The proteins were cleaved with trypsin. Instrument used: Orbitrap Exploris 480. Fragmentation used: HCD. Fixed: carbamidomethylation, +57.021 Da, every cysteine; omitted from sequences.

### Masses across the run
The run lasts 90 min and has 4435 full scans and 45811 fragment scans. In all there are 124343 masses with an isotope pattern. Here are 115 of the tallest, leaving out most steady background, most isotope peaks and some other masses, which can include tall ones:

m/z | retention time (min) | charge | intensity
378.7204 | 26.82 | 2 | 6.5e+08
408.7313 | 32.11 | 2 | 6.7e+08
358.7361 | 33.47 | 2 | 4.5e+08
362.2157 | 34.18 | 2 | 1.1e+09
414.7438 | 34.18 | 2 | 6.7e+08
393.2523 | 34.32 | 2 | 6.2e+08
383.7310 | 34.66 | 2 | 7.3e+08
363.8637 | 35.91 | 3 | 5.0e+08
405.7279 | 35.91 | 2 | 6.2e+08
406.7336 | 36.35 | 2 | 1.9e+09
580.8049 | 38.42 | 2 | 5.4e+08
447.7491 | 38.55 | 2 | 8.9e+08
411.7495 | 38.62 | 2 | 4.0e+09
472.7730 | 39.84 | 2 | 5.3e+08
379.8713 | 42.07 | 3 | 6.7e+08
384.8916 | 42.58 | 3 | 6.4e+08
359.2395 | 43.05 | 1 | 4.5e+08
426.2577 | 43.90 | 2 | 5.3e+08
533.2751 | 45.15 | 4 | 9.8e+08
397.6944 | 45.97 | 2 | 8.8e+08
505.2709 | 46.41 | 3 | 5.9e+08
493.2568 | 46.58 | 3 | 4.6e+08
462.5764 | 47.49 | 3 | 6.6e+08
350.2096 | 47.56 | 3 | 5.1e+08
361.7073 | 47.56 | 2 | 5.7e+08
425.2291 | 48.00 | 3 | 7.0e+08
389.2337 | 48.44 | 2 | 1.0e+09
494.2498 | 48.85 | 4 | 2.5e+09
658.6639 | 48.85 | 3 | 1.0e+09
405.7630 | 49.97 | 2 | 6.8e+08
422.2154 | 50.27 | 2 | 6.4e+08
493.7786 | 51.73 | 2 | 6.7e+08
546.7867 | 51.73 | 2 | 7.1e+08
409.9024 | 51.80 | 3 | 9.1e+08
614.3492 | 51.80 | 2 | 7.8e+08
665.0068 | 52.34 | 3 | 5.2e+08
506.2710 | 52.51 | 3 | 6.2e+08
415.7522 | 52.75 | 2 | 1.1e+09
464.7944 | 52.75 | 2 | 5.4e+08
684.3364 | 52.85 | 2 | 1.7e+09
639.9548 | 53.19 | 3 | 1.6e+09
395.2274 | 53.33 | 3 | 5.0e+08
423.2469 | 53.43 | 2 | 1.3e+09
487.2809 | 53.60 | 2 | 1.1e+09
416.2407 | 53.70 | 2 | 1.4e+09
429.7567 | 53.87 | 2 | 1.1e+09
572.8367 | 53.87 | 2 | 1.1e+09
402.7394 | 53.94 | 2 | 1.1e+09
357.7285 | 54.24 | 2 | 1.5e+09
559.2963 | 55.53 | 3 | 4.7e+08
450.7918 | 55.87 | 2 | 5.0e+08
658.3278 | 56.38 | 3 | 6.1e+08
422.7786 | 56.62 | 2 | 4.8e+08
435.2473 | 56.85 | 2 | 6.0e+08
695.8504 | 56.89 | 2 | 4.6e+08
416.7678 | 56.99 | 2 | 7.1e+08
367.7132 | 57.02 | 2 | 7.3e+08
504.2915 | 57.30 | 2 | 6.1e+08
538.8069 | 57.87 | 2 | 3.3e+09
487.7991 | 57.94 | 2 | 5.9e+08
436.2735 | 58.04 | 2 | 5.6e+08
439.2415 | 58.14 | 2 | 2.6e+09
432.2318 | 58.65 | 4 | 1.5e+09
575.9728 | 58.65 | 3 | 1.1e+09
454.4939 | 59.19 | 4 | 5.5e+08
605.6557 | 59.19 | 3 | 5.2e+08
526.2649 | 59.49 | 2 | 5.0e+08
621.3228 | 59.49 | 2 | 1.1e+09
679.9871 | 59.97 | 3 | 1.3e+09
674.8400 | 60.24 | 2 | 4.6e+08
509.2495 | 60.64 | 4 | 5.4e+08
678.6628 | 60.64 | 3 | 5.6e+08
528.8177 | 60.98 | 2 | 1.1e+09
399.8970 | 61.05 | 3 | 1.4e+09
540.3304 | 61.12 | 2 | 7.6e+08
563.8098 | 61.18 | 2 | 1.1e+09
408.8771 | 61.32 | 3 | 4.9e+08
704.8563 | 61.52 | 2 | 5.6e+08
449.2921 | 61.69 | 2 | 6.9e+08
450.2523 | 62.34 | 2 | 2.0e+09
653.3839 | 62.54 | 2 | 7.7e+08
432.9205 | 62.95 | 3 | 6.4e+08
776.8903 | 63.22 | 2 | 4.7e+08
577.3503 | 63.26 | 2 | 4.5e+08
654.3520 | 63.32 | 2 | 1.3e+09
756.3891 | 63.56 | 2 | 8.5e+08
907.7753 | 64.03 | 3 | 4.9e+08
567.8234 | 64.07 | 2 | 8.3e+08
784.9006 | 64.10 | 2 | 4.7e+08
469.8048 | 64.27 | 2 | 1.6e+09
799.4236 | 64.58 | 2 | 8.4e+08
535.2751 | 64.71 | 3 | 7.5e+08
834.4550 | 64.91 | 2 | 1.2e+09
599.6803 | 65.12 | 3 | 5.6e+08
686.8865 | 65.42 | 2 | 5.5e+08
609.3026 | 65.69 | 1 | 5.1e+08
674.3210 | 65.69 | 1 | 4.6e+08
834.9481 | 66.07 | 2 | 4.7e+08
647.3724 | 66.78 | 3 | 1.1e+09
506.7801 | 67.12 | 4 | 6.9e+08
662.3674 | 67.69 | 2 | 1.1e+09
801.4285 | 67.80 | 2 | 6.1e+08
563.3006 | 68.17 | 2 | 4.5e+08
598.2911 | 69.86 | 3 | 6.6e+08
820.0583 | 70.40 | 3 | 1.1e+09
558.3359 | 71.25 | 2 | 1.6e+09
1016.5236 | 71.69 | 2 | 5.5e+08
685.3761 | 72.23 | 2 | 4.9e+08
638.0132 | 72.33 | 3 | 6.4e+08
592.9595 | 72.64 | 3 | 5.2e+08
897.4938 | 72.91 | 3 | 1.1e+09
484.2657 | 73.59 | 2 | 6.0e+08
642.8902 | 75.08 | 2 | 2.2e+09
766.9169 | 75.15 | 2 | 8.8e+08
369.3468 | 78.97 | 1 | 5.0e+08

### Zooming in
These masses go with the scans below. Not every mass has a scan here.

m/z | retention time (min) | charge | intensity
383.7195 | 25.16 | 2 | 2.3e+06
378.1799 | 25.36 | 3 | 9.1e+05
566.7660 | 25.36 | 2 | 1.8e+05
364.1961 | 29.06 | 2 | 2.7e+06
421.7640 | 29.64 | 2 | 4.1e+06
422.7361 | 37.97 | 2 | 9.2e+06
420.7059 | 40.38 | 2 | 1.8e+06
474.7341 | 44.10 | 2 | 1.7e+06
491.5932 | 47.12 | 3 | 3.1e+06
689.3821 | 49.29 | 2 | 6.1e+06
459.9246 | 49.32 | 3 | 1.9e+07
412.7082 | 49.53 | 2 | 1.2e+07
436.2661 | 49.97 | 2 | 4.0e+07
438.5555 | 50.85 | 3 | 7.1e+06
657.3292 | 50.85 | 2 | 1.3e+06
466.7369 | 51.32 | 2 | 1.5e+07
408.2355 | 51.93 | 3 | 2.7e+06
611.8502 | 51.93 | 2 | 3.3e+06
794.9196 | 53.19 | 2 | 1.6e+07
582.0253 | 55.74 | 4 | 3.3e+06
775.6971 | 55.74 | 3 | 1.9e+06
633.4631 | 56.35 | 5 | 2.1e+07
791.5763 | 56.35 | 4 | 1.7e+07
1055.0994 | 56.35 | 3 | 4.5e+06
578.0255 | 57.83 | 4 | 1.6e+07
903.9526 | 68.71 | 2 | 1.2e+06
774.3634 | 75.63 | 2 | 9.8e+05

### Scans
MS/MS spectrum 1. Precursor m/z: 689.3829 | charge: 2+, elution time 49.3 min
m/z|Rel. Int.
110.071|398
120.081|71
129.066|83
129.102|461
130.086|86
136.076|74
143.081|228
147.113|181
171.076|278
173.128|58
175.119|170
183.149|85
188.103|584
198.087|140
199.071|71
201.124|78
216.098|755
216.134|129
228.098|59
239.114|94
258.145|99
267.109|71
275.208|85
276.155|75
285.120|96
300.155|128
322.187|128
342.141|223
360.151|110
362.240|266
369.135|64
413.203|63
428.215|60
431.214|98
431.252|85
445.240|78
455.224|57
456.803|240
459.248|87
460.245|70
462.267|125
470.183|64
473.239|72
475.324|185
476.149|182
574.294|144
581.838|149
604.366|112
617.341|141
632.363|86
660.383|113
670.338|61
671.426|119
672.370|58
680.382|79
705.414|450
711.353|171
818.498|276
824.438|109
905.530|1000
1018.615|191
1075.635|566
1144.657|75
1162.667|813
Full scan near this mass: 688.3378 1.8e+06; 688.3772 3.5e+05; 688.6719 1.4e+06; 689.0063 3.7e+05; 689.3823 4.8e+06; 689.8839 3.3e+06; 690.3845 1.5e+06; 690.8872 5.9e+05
Peak labels: 147.11 -> y1 +K, 275.21 -> y2 +K, 362.24 -> y3 +S, 475.32 -> y4 +I, 604.37 -> y5 +E, 705.41 -> y6 +T, 818.50 -> y7 +I, 905.53 -> y8 +S, 1018.62 -> y9 +L, 1075.64 -> y10 +G, 1162.67 -> y11 +S, 581.84 -> y11++, 632.36 -> y12++ +T, 216.10 -> b2 +NT, 360.15 -> b4 +SG, 473.24 -> b5 +L, 129.10 -> y1-H2O, 130.09 -> y1-NH3, 1144.66 -> y11-H2O, 198.09 -> b2-H2O, 199.07 -> b2-NH3, 285.12 -> b3-H2O, 342.14 -> b4-H2O, 455.22 -> b5-H2O, 188.10 -> a2, 445.24 -> a5, 680.38 -> parent-H2O++, 173.13 -> int. LS-CO, 201.12 -> int. LS, 216.13 -> int. SK, 258.15 -> int. SGL, 431.21 -> int. SITE
Possible identities:
1. NTSGLSITEISKK (prob. 99%)

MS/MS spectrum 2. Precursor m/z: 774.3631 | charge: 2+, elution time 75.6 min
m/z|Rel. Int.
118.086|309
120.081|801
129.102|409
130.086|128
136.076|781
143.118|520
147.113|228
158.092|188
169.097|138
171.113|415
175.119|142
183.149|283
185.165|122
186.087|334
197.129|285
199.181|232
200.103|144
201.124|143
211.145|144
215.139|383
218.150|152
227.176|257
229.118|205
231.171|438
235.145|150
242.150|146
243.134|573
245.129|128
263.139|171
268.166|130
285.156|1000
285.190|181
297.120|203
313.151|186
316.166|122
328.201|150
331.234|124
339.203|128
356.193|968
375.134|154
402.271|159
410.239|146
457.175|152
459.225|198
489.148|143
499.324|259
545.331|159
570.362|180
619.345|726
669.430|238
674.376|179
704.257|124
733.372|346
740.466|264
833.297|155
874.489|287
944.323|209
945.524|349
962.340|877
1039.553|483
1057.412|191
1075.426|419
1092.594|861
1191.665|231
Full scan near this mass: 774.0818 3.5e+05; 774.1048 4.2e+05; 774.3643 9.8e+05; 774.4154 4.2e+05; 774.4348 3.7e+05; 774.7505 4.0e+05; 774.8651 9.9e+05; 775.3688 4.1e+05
Peak labels: 118.09 -> y1 +V, 231.17 -> y2 +L, 375.13 -> b3 +QDM, 704.26 -> b6 +VDD, 833.30 -> b7 +E, 962.34 -> b8 +E, 1075.43 -> b9 +L, 457.18 -> b4-NH3, 944.32 -> b8-H2O, 1057.41 -> b9-H2O
Possible identities:
1. QDMVDDEELIELV (prob. 99%)

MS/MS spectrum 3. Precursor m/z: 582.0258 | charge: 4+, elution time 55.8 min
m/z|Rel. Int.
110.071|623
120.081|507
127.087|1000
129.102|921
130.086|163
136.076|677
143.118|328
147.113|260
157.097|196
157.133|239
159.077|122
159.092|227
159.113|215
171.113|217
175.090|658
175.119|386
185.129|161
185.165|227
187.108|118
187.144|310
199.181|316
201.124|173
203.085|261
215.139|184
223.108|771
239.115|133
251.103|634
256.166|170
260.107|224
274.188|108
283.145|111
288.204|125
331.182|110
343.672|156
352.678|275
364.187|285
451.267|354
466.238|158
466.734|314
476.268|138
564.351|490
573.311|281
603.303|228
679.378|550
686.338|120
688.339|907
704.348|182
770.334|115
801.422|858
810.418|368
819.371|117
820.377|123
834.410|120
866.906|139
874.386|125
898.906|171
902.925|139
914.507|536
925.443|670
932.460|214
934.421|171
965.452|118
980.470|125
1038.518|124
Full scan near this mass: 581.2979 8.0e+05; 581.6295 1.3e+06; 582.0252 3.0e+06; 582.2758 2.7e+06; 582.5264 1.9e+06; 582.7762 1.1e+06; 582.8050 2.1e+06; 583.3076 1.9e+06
Peak labels: 147.11 -> y1 +K, 874.39 -> y7, 770.33 -> y13++, 898.91 -> y16++ +SAV, 934.42 -> y17++ +A, 203.09 -> b2 +AM, 260.11 -> b3 +G, 129.10 -> y1-H2O, 130.09 -> y1-NH3, 866.91 -> y16-CH4SO++, 175.09 -> a2, 110.07 -> immonium H, 159.09 -> immonium W
Possible identities:
1. AMGVVASAVGNHELDWGAEHM[Oxidation]K (prob. 90%)

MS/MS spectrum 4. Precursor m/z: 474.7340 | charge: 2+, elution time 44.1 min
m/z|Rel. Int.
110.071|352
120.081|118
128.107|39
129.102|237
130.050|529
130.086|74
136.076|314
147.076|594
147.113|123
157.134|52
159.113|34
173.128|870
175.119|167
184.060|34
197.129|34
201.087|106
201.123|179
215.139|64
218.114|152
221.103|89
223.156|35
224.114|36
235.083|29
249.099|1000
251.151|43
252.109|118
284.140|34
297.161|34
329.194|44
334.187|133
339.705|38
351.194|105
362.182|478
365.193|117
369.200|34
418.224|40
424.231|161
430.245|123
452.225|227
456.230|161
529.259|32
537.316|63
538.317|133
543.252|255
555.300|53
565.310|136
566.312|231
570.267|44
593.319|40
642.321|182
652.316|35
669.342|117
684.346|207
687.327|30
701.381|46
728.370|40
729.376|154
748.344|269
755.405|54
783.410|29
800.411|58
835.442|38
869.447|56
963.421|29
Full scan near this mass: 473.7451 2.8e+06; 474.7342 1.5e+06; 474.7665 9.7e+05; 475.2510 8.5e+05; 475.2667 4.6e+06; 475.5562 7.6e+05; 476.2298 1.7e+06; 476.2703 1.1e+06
Peak labels: 147.11 -> y1 +K, 430.25 -> y3 +PW, 748.34 -> y6 +GM[Oxidation]N, 201.12 -> b2 +TV, 129.10 -> y1-H2O, 130.09 -> y1-NH3, 684.35 -> y6-CH4SO, 783.41 -> y7-CH4SO, 173.13 -> a2
Possible identities:
1. TVGM[Oxidation]NPWK (prob. 90%)

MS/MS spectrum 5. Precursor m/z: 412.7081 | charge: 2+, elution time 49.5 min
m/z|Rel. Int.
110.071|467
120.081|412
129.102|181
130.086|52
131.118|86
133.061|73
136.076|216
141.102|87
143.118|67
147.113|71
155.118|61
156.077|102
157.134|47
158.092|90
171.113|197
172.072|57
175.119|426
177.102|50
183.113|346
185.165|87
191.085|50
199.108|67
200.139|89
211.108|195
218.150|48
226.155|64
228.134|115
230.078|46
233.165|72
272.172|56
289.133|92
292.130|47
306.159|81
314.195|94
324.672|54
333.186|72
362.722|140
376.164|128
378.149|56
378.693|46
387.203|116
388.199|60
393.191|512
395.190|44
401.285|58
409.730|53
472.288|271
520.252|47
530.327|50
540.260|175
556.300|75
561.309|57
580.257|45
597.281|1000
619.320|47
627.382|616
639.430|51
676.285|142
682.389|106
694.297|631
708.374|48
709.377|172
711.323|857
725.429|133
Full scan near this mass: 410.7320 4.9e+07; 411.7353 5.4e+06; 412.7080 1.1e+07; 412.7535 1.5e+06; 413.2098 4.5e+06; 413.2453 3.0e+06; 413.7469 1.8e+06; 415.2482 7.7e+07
Peak labels: 175.12 -> y1 +R, 306.16 -> y2 +M, 393.19 -> y3 +S, 540.26 -> y4 +F, 597.28 -> y5 +G, 711.32 -> y6 +N, 228.13 -> b2 +LN, 158.09 -> y1-NH3, 289.13 -> y2-NH3, 376.16 -> y3-NH3, 580.26 -> y5-NH3, 694.30 -> y6-NH3, 211.11 -> b2-NH3, 200.14 -> a2, 172.07 -> int. NG, 292.13 -> int. GFS, 120.08 -> immonium F
Possible identities:
1. LNGFSMR (prob. 99%)

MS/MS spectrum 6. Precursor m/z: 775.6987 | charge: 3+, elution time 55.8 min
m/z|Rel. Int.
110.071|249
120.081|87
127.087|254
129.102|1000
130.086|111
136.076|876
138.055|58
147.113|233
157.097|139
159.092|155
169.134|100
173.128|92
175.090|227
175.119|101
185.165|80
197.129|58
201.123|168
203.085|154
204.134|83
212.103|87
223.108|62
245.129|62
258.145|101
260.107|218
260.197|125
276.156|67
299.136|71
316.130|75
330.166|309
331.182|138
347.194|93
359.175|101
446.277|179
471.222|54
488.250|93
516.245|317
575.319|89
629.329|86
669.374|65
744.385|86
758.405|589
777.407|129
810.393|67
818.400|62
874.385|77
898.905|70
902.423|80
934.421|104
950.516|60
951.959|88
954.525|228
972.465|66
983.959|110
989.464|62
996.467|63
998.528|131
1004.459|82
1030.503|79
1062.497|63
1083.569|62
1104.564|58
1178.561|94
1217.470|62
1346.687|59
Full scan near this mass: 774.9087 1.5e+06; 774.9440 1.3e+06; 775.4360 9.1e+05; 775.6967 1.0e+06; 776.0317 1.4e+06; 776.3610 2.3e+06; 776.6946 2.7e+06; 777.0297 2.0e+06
The same neutral mass as scan 3, at another charge and at about the same time. Recurring here: scan 3's b2, b3, y1, y7, y16++ and y17++.
Peak labels: 147.11 -> y1 +K, 874.39 -> y7, 898.91 -> y16++, 934.42 -> y17++ +A, 983.96 -> y18++ +V, 203.09 -> b2 +AM, 260.11 -> b3 +G, 359.18 -> b4 +V, 129.10 -> y1-H2O, 130.09 -> y1-NH3, 902.42 -> y17-CH4SO++, 951.96 -> y18-CH4SO++, 810.39 -> b16-H2O++, 175.09 -> a2, 331.18 -> a4, 258.15 -> int. VAS, 110.07 -> immonium H, 159.09 -> immonium W
Possible identities:
1. AMGVVASAVGNHELDWGAEHM[Oxidation]K (prob. 90%)

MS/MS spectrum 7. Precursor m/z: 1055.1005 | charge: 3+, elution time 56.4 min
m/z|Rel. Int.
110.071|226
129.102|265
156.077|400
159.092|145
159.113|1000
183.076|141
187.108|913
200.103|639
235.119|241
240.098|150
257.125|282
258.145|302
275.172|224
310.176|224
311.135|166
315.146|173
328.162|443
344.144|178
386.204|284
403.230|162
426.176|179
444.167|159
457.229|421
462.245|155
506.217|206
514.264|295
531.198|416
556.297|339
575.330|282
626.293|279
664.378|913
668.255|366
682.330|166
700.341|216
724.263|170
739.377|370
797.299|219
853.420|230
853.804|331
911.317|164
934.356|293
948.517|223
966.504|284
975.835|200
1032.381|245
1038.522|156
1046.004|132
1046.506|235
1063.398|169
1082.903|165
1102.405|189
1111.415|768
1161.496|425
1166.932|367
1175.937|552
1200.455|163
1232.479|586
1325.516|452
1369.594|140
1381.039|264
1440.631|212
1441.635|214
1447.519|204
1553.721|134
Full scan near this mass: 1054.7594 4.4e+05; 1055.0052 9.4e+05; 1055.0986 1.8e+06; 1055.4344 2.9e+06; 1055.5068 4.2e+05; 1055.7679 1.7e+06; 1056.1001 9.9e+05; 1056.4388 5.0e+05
Peak labels: 156.08 -> y1 +H, 444.17 -> y3 +CQ, 531.20 -> y4 +S, 668.26 -> y5 +H, 797.30 -> y6 +E, 934.36 -> y7 +H, 1063.40 -> y8 +E, 1200.46 -> y9 +H, 1447.52 -> y11 +SC, 724.26 -> y11++, 853.80 -> y14++ +SGD, 911.32 -> y15++ +D, 975.84 -> y16++ +E, 1032.38 -> y17++ +L, 1082.90 -> y18++ +T, 1111.42 -> y19++ +G, 1175.94 -> y20++ +E, 1232.48 -> y21++ +L, 1325.52 -> y22++ +W, 187.11 -> b2 +SV, 258.15 -> b3 +A, 386.20 -> b4 +Q, 514.26 -> b5 +Q, 700.34 -> b6 +W, 1102.41 -> y19-H2O++, 1166.93 -> y20-H2O++, 1381.04 -> y23-NH3++, 682.33 -> b6-H2O, 159.11 -> a2, 200.10 -> int. AQ, 257.13 -> int. QQ, 315.15 -> int. QW, 328.16 -> int. AQQ, 110.07 -> immonium H, 159.09 -> immonium W
Possible identities:
1. SVAQQWLEGTLEDSGDSCHEHEHSCQH (prob. 99%)

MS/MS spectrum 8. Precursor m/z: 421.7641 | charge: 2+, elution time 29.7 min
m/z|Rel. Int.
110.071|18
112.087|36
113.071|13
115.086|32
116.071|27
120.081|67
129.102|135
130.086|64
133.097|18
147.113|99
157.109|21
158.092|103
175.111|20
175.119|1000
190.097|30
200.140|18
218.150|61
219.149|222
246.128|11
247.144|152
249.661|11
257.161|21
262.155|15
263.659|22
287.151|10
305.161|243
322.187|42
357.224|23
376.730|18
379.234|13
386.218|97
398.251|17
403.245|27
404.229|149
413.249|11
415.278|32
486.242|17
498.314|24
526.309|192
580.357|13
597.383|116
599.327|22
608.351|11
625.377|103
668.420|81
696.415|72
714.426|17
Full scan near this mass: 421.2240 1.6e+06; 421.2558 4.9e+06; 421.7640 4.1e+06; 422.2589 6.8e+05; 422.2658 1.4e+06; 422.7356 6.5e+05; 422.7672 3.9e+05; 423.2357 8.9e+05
Peak labels: no assignments
Possible identities: no peptide assigned

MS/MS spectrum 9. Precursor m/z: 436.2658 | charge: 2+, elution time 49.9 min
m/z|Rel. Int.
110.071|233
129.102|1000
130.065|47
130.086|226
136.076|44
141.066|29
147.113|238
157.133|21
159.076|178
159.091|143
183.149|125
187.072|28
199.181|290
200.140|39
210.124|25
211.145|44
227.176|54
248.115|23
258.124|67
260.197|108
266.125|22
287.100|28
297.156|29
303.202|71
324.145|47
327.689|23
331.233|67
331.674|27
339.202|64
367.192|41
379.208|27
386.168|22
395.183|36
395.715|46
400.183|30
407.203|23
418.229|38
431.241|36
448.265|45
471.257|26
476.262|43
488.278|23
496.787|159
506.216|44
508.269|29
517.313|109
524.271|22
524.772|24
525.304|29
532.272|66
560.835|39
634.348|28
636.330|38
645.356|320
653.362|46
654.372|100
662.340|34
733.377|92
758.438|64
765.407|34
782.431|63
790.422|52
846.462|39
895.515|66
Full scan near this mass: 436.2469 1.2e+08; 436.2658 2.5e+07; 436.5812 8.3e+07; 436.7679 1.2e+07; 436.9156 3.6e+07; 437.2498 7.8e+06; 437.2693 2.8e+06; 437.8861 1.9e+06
Peak labels: 147.11 -> y1 +K, 303.20 -> y3 +GV, 418.23 -> y4 +D, 532.27 -> y5 +N, 645.36 -> y6 +L, 758.44 -> y7 +I, 227.18 -> b2 +LI, 129.10 -> y1-H2O, 130.09 -> y1-NH3, 258.12 -> y5-NH3++, 199.18 -> a2, 287.10 -> int. NDG, 386.17 -> int. NDGV, 400.18 -> int. LNDG
Possible identities:
1. LILNDGVK (prob. 99%)
Likely co-fragmented peptide: DAKPLQHWALK (3+), giving 187.07 -> b2, 260.20 -> y2, 331.23 -> y3, 517.31 -> y4, 525.30 -> b5, 653.36 -> b6, 654.37 -> y5, 782.43 -> y6, 790.42 -> b7, 895.52 -> y7

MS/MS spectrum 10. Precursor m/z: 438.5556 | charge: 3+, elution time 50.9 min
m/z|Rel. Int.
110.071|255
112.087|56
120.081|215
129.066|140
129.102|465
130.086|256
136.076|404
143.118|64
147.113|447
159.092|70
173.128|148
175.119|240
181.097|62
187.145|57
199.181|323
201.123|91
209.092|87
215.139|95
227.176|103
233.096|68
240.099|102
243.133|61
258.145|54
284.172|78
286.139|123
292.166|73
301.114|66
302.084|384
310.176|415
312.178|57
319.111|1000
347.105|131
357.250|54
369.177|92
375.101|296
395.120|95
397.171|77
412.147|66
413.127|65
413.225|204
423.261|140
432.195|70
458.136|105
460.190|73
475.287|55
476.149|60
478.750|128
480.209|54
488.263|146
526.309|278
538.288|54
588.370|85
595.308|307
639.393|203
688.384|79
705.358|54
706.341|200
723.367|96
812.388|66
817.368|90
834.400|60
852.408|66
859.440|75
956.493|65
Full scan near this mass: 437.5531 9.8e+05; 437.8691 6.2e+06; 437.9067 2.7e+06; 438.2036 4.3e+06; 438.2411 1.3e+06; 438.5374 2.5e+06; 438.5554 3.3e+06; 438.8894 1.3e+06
Peak labels: 175.12 -> y1 +R, 312.18 -> y2 +H, 413.23 -> y3 +T, 526.31 -> y4 +I, 639.39 -> y5 +I, 233.10 -> a2, 110.07 -> immonium H, 112.09 -> immonium R-NH3
Possible identities:
1. MEEDGLIITHR (prob. 85%)

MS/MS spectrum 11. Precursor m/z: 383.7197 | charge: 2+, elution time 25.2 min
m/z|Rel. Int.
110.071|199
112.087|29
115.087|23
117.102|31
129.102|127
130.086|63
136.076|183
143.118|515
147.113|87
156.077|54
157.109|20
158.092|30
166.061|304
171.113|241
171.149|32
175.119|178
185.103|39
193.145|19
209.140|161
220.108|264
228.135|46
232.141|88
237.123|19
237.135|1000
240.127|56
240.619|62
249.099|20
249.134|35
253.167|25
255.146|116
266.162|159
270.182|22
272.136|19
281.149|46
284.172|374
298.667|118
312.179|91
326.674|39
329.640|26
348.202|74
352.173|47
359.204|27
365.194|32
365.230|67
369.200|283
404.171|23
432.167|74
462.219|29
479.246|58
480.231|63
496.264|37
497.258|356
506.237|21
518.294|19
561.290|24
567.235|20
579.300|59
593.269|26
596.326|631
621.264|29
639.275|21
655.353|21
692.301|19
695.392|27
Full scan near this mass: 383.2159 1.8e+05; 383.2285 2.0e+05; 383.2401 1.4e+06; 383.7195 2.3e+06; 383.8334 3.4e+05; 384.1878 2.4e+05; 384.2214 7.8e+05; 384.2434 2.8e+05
Peak labels: 175.12 -> y1 +R, 232.14 -> y2 +G, 369.20 -> y3 +H, 497.26 -> y4 +Q, 249.13 -> y4++, 596.33 -> y5 +V, 298.67 -> y5++, 695.39 -> y6 +V, 348.20 -> y6++, 171.11 -> b2 +AV, 270.18 -> b3 +V, 157.11 -> y1-H2O, 158.09 -> y1-NH3, 352.17 -> y3-NH3, 479.25 -> y4-H2O, 480.23 -> y4-NH3, 240.62 -> y4-NH3++, 579.30 -> y5-NH3, 143.12 -> a2, 228.14 -> int. VQ, 365.19 -> int. VQH, 110.07 -> immonium H, 112.09 -> immonium R-NH3
Possible identities:
1. AVVQHGR (prob. 99%)

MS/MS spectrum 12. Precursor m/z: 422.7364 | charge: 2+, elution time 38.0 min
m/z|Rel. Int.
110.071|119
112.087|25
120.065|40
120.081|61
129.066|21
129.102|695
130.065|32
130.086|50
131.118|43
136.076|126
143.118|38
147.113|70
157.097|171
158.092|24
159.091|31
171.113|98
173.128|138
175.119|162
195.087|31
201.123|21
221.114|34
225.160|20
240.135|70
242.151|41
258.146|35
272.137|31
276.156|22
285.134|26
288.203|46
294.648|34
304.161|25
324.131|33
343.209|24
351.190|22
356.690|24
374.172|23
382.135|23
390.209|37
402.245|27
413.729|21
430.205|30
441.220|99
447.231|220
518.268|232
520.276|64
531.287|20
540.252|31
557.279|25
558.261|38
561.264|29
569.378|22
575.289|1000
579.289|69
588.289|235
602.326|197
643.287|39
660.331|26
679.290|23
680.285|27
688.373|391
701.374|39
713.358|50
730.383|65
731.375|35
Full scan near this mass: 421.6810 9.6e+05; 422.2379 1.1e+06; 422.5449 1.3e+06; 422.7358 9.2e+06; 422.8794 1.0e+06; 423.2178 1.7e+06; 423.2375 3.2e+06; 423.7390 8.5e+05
Peak labels: 175.12 -> y1 +R, 390.21 -> y3 +TN, 447.23 -> y4 +G, 518.27 -> y5 +A, 575.29 -> y6 +G, 688.37 -> y7 +L, 157.10 -> b2 +GV, 158.09 -> y1-NH3, 272.14 -> y2-NH3, 430.21 -> y4-NH3, 557.28 -> y6-H2O, 558.26 -> y6-NH3, 129.10 -> a2, 413.73 -> parent-H2O++, 129.07 -> int. GA, 143.12 -> int. LG-CO, 171.11 -> int. LG, 242.15 -> int. LGA, 112.09 -> immonium R-NH3
Possible identities:
1. GVLGAGTNR (prob. 99%)

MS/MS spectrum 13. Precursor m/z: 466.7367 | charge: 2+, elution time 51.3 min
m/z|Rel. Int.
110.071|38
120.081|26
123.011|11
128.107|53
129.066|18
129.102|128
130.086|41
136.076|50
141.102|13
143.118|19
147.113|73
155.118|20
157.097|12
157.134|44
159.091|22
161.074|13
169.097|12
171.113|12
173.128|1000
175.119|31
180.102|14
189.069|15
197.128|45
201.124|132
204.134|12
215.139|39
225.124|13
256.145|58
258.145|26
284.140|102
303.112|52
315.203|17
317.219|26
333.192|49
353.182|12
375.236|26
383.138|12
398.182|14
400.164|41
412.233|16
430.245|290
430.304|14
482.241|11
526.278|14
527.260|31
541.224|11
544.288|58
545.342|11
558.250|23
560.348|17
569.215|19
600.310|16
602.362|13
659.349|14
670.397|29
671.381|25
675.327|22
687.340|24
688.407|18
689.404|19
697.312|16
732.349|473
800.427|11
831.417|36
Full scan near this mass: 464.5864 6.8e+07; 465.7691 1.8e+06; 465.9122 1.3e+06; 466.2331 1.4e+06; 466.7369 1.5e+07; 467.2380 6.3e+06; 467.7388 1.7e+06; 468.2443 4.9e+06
Compared with scan 4, this peptide measures about 15.99 Da lighter. The peaks in common include scan 4's b2, y1 and y3. Moved by the same mass: scan 4's y6 to 732.35.
Peak labels: 147.11 -> y1 +K, 333.19 -> y2 +W, 430.25 -> y3 +P, 544.29 -> y4 +N, 675.33 -> y5 +M, 732.35 -> y6 +G, 831.42 -> y7 +V, 201.12 -> b2 +TV, 258.15 -> b3 +G, 129.10 -> y1-H2O, 130.09 -> y1-NH3, 412.23 -> y3-H2O, 526.28 -> y4-H2O, 527.26 -> y4-NH3, 173.13 -> a2, 157.10 -> int. VG, 161.07 -> int. GM-CO, 189.07 -> int. GM, 256.15 -> int. PW-CO, 284.14 -> int. PW, 303.11 -> int. GMN, 398.18 -> int. NPW, 400.16 -> int. GMNP, 159.09 -> immonium W
Possible identities:
1. TVGMNPWK (prob. 99%)

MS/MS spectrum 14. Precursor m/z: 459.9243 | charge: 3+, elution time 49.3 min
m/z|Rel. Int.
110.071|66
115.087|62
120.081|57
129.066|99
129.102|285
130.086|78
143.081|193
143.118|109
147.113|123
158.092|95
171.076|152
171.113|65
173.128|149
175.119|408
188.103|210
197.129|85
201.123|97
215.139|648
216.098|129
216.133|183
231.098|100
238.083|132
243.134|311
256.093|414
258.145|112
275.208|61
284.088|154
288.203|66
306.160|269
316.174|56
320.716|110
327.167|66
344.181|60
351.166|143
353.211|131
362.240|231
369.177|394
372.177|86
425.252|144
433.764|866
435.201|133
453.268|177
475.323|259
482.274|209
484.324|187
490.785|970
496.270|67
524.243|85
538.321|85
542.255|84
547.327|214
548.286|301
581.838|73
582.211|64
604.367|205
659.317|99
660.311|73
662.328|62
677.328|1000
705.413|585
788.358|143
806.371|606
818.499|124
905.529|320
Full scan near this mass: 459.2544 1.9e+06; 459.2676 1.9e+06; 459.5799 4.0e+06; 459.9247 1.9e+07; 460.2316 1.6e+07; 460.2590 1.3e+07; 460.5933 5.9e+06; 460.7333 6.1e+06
The same neutral mass as scan 1, at another charge and at about the same time. Recurring here: scan 1's y2, y3, y4, y5, y6, y7, y8 and y11++.
Peak labels: 147.11 -> y1 +K, 275.21 -> y2 +K, 362.24 -> y3 +S, 475.32 -> y4 +I, 604.37 -> y5 +E, 705.41 -> y6 +T, 353.21 -> y6++, 818.50 -> y7 +I, 905.53 -> y8 +S, 453.27 -> y8++, 538.32 -> y10++ +GL, 581.84 -> y11++ +S, 216.10 -> b2 +NT, 129.10 -> y1-H2O, 130.09 -> y1-NH3, 542.26 -> b6-H2O, 188.10 -> a2, 258.15 -> int. SGL, 344.18 -> int. ITE
Possible identities:
1. NTSGLSITEISKK (prob. 99%)

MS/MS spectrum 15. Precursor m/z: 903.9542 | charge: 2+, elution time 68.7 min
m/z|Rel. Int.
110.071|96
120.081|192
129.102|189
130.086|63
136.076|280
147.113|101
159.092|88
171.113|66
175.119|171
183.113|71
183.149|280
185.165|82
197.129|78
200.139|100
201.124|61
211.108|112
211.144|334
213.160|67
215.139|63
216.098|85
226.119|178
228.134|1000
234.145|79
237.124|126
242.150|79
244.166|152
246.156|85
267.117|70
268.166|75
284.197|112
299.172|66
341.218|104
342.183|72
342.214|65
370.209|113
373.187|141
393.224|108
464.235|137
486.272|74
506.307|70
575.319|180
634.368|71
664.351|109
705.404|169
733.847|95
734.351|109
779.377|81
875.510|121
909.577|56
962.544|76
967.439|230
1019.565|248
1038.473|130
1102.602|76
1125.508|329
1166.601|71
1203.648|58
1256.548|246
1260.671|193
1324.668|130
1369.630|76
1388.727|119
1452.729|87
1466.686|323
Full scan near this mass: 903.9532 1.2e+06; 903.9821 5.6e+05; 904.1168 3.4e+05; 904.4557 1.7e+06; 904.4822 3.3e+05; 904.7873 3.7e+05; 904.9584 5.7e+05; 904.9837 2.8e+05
Peak labels: 147.11 -> y1 +K, 234.15 -> y2 +S, 464.24 -> y4 +TE, 664.35 -> y6 +TV, 779.38 -> y7 +D, 967.44 -> y9 +GM, 1038.47 -> y10 +A, 1125.51 -> y11 +S, 1256.55 -> y12 +M, 1369.63 -> y13 +L, 1466.69 -> y14 +P, 733.85 -> y14++, 228.13 -> b2 +LN, 341.22 -> b3 +I, 129.10 -> y1-H2O, 130.09 -> y1-NH3, 211.11 -> b2-NH3, 200.14 -> a2, 216.10 -> int. SAG, 342.18 -> int. PLM, 734.35 -> y14++ isotope
Possible identities:
1. LNIPLMSAGMDTVTESK (prob. 99%)

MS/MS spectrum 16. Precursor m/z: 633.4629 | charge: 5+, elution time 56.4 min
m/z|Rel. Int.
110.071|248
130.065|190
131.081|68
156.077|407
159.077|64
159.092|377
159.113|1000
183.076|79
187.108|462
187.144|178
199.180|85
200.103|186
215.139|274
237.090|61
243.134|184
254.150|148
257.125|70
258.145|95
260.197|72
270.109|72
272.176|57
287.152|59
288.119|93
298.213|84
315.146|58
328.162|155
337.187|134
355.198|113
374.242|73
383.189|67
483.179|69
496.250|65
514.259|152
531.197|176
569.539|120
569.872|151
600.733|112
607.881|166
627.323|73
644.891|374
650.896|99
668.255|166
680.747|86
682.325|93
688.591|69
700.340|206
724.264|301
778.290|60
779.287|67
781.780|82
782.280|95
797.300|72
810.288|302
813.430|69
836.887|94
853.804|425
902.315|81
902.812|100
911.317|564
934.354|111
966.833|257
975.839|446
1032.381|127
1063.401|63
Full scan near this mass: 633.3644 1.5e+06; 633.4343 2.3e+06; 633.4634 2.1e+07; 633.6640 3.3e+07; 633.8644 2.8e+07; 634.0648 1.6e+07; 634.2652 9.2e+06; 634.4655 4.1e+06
Same neutral mass as scan 7, in a different charge state and at about the same time. The peaks in common include that scan's y6, y7, y8, y11++, y14++, y15++, y16++ and y17++.
Peak labels: 156.08 -> y1 +H, 531.20 -> y4 +SCQ, 668.26 -> y5 +H, 797.30 -> y6 +E, 934.35 -> y7 +H, 1063.40 -> y8 +E, 600.73 -> y9++ +H, 680.75 -> y10++ +C, 724.26 -> y11++ +S, 483.18 -> y11+++, 781.78 -> y12++ +D, 810.29 -> y13++ +G, 853.80 -> y14++ +S, 569.54 -> y14+++, 911.32 -> y15++ +D, 607.88 -> y15+++, 975.84 -> y16++ +E, 650.90 -> y16+++, 1032.38 -> y17++ +L, 688.59 -> y17+++, 187.11 -> b2 +SV, 258.15 -> b3 +A, 514.26 -> b5 +QQ, 700.34 -> b6 +W, 813.43 -> b7 +L, 779.29 -> y6-H2O, 902.32 -> y15-H2O++, 902.81 -> y15-NH3++, 966.83 -> y16-H2O++, 496.25 -> b5-H2O, 682.33 -> b6-H2O, 159.11 -> a2, 131.08 -> int. GT-CO, 159.08 -> int. GT, 187.14 -> int. TL-CO, 200.10 -> int. AQ, 215.14 -> int. TL, 243.13 -> int. LE, 257.13 -> int. QQ, 270.11 -> int. EGT-H2O, 287.15 -> int. QW-CO, 288.12 -> int. EGT, 315.15 -> int. QW, 328.16 -> int. AQQ, 110.07 -> immonium H, 159.09 -> immonium W, 569.87 -> y14+++ isotope, 782.28 -> y12++ isotope
Possible identities:
1. SVAQQWLEGTLEDSGDSCHEHEHSCQH (prob. 99%)

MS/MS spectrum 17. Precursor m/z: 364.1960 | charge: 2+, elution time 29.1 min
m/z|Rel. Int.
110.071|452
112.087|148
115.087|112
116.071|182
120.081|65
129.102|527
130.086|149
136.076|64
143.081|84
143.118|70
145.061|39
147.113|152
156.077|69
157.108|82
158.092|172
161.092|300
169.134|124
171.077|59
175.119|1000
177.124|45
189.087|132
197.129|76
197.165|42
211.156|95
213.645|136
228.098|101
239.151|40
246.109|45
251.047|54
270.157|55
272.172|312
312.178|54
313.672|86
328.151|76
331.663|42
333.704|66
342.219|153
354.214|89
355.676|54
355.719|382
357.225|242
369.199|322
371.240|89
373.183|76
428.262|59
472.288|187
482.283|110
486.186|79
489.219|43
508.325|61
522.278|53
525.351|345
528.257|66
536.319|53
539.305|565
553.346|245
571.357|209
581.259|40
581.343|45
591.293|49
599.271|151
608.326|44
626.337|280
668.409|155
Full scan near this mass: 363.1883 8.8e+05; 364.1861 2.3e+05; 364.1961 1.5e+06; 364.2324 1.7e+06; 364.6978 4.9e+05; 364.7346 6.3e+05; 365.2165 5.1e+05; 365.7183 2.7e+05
Peak labels: 175.12 -> y1 +R, 312.18 -> y2 +H, 369.20 -> y3 +G, 482.28 -> y4 +L, 539.31 -> y5 +G, 270.16 -> y5++, 626.34 -> y6 +S, 313.67 -> y6++, 189.09 -> b2 +TS, 246.11 -> b3 +G, 157.11 -> y1-H2O, 158.09 -> y1-NH3, 522.28 -> y5-NH3, 608.33 -> y6-H2O, 171.08 -> b2-H2O, 228.10 -> b3-H2O, 161.09 -> a2, 145.06 -> int. SG, 110.07 -> immonium H, 112.09 -> immonium R-NH3
Possible identities:
1. TSGLGHR (prob. 99%)

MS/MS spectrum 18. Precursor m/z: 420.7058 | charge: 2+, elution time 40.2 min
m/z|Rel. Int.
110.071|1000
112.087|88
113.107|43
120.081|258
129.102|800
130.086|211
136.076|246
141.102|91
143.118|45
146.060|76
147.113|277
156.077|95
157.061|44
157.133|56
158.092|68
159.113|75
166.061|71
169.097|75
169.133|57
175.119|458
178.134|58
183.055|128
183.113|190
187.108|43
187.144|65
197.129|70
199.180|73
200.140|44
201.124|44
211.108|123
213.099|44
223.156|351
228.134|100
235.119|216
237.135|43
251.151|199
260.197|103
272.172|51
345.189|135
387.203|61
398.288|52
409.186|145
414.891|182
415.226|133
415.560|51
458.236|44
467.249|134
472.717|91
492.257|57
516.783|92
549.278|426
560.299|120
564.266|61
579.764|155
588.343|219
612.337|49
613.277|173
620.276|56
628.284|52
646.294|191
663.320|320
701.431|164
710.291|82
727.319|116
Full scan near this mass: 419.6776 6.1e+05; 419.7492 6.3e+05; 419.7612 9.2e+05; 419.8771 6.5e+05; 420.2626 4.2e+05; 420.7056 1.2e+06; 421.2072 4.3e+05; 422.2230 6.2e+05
Against scan 5, this peptide measures about 16.00 Da heavier. Recurring here: scan 5's b2 and y1. Shifted by that mass: that scan's y3 to 409.19, y5 to 613.28, y6 to 727.32.
Peak labels: 175.12 -> y1 +R, 409.19 -> y3 +SM[Oxidation], 613.28 -> y5 +GF, 727.32 -> y6 +N, 228.13 -> b2 +LN, 158.09 -> y1-NH3, 345.19 -> y3-CH4SO, 492.26 -> y4-CH4SO, 549.28 -> y5-CH4SO, 663.32 -> y6-CH4SO, 710.29 -> y6-NH3, 211.11 -> b2-NH3, 200.14 -> a2, 112.09 -> immonium R-NH3, 120.08 -> immonium F
Possible identities:
1. LNGFSM[Oxidation]R (prob. 95%)

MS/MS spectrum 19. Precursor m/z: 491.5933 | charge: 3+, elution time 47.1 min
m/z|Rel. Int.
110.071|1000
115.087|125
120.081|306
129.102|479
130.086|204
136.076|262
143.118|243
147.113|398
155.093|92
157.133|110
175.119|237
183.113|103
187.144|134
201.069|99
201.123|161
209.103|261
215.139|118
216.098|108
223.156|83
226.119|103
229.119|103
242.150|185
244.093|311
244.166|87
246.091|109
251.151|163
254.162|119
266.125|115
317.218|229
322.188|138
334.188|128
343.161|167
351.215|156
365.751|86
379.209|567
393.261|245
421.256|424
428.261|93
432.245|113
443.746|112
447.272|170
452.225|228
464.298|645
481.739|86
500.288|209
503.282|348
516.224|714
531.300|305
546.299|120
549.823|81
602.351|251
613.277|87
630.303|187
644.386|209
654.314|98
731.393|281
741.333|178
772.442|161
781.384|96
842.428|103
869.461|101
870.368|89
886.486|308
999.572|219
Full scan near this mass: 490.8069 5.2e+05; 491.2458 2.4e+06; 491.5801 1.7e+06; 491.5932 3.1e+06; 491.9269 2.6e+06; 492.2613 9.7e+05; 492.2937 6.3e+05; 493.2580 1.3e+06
Peak labels: 147.11 -> y1 +K, 531.30 -> y4 +NNR, 644.39 -> y5 +I, 772.44 -> y6 +Q, 886.49 -> y7 +N, 443.75 -> y7++, 999.57 -> y8 +L, 500.29 -> y8++, 549.82 -> y9++ +V, 246.09 -> b2 +MN, 129.10 -> y1-H2O, 130.09 -> y1-NH3, 869.46 -> y7-NH3
Possible identities:
1. MNEVLNQINNRK (prob. 99%)
Likely co-fragmented peptide: RPM[Oxidation]DPQEVADGLK (3+), giving 254.16 -> b2, 317.22 -> y3, 432.25 -> y4, 503.28 -> y5, 516.22 -> b4, 602.35 -> y6, 613.28 -> b5, 731.39 -> y7, 741.33 -> b6

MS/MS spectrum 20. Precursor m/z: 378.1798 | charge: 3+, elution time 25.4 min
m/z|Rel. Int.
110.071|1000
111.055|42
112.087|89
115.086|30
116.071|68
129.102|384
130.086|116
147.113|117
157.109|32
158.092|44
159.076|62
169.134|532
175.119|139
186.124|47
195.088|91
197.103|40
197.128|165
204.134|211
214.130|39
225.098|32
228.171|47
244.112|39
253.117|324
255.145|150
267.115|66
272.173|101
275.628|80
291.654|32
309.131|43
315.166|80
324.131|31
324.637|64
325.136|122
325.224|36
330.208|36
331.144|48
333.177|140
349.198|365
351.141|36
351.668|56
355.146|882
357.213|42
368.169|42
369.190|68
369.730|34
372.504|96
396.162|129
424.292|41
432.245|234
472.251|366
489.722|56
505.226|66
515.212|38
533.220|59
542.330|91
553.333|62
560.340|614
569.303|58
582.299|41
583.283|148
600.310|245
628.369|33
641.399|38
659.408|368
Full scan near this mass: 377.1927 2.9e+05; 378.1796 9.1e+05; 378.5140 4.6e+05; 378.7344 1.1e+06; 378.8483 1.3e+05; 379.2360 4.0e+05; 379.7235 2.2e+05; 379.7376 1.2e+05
Peak labels: 175.12 -> y1 +R, 272.17 -> y2 +P, 472.25 -> y4 +GE[Methyl], 600.31 -> y5 +Q, 369.19 -> y6++ +H, 195.09 -> b2 +HG, 309.13 -> b3 +N, 396.16 -> b4 +S, 533.22 -> b5 +H, 267.12 -> b5++, 331.14 -> b6++ +Q, 157.11 -> y1-H2O, 158.09 -> y1-NH3, 255.15 -> y2-NH3, 582.30 -> y5-H2O, 583.28 -> y5-NH3, 291.65 -> y5-H2O++, 489.72 -> y9-NH3++, 515.21 -> b5-H2O, 351.14 -> b7-NH3++, 368.17 -> a4, 505.23 -> a5, 372.50 -> parent-NH3+++, 110.07 -> immonium H, 112.09 -> immonium R-NH3
Possible identities:
1. HGNSHQGE[Methyl]PR (prob. 90%)

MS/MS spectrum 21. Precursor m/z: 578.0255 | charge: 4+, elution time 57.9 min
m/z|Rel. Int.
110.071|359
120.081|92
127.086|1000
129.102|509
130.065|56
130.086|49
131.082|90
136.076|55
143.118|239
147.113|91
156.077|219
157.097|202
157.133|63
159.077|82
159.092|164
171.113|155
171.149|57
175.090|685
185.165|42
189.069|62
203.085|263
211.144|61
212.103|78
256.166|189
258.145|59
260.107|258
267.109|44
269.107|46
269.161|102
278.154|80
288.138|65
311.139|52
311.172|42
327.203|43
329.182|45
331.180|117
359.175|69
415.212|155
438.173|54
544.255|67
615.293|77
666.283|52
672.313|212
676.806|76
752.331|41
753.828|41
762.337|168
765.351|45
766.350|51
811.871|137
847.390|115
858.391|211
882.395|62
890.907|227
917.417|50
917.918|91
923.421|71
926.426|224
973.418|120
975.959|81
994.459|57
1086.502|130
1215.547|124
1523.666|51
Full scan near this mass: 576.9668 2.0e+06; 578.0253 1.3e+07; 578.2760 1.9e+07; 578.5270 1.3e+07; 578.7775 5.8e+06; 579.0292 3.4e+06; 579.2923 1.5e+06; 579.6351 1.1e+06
Relative to scan 3, this peptide measures about 16.00 Da lighter. The peaks in common include that scan's b2, b3 and y1. Shifted by that mass, divided by the ion's charge: that scan's y7 to 858.39, y13++ to 762.34, y16++ to 890.91, y17++ to 926.43.
Peak labels: 147.11 -> y1 +K, 278.15 -> y2 +M, 415.21 -> y3 +H, 544.26 -> y4 +E, 615.29 -> y5 +A, 672.31 -> y6 +G, 858.39 -> y7 +W, 973.42 -> y8 +D, 1086.50 -> y9 +L, 1215.55 -> y10 +E, 676.81 -> y11++ +H, 1523.67 -> y13 +GN, 762.34 -> y13++, 811.87 -> y14++ +V, 847.39 -> y15++ +A, 890.91 -> y16++ +S, 926.43 -> y17++ +A, 975.96 -> y18++ +V, 203.09 -> b2 +AM, 260.11 -> b3 +G, 359.18 -> b4 +V, 129.10 -> y1-H2O, 130.09 -> y1-NH3, 753.83 -> y13-NH3++, 882.40 -> y16-NH3++, 917.42 -> y17-H2O++, 917.92 -> y17-NH3++, 175.09 -> a2, 331.18 -> a4, 131.08 -> int. AS-CO, 143.12 -> int. VA-CO, 157.10 -> int. GV, 159.08 -> int. AS, 171.11 -> int. VA, 189.07 -> int. MG, 256.17 -> int. GVV, 258.15 -> int. VAS, 267.11 -> int. HE, 269.11 -> int. HM, 288.14 -> int. MGV, 327.20 -> int. GVVA, 329.18 -> int. VASA, 438.17 -> int. GNHE, 110.07 -> immonium H, 159.09 -> immonium W
Possible identities:
1. AMGVVASAVGNHELDWGAEHMK (prob. 99%)

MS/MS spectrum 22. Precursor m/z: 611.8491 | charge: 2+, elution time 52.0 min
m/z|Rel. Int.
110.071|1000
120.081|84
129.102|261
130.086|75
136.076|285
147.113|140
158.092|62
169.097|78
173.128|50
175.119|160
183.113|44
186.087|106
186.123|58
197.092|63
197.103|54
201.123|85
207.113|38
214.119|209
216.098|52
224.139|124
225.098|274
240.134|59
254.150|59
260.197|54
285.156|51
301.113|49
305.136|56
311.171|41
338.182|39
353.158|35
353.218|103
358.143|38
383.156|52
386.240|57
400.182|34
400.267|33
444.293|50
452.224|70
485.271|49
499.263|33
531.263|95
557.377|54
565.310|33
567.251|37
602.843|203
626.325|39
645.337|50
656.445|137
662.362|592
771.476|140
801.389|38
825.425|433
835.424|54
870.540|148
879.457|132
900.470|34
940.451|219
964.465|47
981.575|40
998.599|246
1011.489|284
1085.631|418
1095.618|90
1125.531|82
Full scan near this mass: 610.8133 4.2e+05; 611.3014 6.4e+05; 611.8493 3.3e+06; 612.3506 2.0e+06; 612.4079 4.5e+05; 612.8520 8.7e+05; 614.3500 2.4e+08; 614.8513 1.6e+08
Peak labels: 175.12 -> y1 +R, 444.29 -> y4 +IVG, 557.38 -> y5 +I, 656.45 -> y6 +V, 771.48 -> y7 +D, 386.24 -> y7++, 870.54 -> y8 +V, 998.60 -> y9 +Q, 1085.63 -> y10 +S, 225.10 -> b2 +HS, 353.16 -> b3 +Q, 452.22 -> b4 +V, 567.25 -> b5 +D, 158.09 -> y1-NH3, 981.58 -> y9-NH3, 197.10 -> a2, 602.84 -> parent-H2O++, 216.10 -> int. SQ, 110.07 -> immonium H
Possible identities:
1. HSQVDVIIVGR (prob. 99%)
Likely co-fragmented peptide: VNADYPLNYR (2+), giving 214.12 -> b2, 285.16 -> b3, 338.18 -> y2, 400.18 -> b4, 565.31 -> y4, 662.36 -> y5, 825.43 -> y6, 940.45 -> y7, 1011.49 -> y8, 1125.53 -> y9

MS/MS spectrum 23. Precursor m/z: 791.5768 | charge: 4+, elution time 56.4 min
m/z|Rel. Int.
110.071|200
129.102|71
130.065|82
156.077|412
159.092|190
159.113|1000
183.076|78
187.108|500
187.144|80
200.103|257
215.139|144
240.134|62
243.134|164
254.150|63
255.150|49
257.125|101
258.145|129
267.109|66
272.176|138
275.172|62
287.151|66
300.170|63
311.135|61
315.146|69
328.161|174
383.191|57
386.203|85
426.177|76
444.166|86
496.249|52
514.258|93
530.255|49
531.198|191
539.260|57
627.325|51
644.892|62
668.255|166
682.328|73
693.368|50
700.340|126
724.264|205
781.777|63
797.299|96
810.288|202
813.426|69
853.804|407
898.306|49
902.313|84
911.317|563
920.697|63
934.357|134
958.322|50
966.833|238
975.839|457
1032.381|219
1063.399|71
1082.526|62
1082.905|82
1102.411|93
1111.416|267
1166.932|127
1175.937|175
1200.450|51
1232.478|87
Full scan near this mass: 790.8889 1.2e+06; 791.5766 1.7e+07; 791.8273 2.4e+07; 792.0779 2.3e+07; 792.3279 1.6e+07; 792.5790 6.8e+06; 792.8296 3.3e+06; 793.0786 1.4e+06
Same neutral mass as scan 16, at another charge and at about the same time. Shared peaks include that scan's y8, y11++, y12++, y13++, y14++, y15++, y16++ and y17++.
Peak labels: 156.08 -> y1 +H, 444.17 -> y3 +CQ, 531.20 -> y4 +S, 668.26 -> y5 +H, 797.30 -> y6 +E, 934.36 -> y7 +H, 1063.40 -> y8 +E, 1200.45 -> y9 +H, 724.26 -> y11++ +SC, 781.78 -> y12++ +D, 810.29 -> y13++ +G, 853.80 -> y14++ +S, 911.32 -> y15++ +D, 975.84 -> y16++ +E, 1032.38 -> y17++ +L, 1082.91 -> y18++ +T, 1111.42 -> y19++ +G, 1175.94 -> y20++ +E, 1232.48 -> y21++ +L, 187.11 -> b2 +SV, 258.15 -> b3 +A, 386.20 -> b4 +Q, 514.26 -> b5 +Q, 700.34 -> b6 +W, 813.43 -> b7 +L, 267.11 -> y2-NH3, 902.31 -> y15-H2O++, 966.83 -> y16-H2O++, 1102.41 -> y19-H2O++, 1166.93 -> y20-H2O++, 240.13 -> b3-H2O, 496.25 -> b5-H2O, 682.33 -> b6-H2O, 1082.53 -> b10-H2O, 159.11 -> a2, 187.14 -> int. TL-CO, 200.10 -> int. AQ, 215.14 -> int. TL, 243.13 -> int. LE, 257.13 -> int. QQ, 272.18 -> int. WL-CO, 287.15 -> int. QW-CO, 300.17 -> int. WL, 315.15 -> int. QW, 328.16 -> int. AQQ, 110.07 -> immonium H, 159.09 -> immonium W
Possible identities:
1. SVAQQWLEGTLEDSGDSCHEHEHSCQH (prob. 99%)

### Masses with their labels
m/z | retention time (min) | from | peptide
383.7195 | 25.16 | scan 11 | AVVQHGR
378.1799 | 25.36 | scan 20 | HGNSHQGE[Methyl]PR
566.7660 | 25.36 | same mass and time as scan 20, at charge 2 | HGNSHQGE[Methyl]PR
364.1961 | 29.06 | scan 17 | TSGLGHR
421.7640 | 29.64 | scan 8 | unknown
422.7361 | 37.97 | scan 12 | GVLGAGTNR
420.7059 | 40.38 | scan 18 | LNGFSM[Oxidation]R
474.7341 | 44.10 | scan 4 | TVGM[Oxidation]NPWK
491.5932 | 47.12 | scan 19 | MNEVLNQINNRK
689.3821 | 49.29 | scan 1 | NTSGLSITEISKK
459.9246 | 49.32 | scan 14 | NTSGLSITEISKK
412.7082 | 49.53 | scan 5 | LNGFSMR
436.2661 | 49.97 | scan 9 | LILNDGVK
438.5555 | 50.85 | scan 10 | MEEDGLIITHR
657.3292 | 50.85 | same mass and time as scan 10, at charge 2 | MEEDGLIITHR
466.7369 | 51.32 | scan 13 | TVGMNPWK
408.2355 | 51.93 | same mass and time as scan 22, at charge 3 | HSQVDVIIVGR
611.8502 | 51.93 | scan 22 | HSQVDVIIVGR
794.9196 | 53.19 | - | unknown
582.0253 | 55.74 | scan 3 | AMGVVASAVGNHELDWGAEHM[Oxidation]K
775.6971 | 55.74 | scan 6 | AMGVVASAVGNHELDWGAEHM[Oxidation]K
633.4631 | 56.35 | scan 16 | SVAQQWLEGTLEDSGDSCHEHEHSCQH
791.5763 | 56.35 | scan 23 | SVAQQWLEGTLEDSGDSCHEHEHSCQH
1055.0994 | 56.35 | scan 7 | SVAQQWLEGTLEDSGDSCHEHEHSCQH
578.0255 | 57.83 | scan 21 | AMGVVASAVGNHELDWGAEHMK
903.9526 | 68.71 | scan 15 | LNIPLMSAGMDTVTESK
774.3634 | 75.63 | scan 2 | QDMVDDEELIELV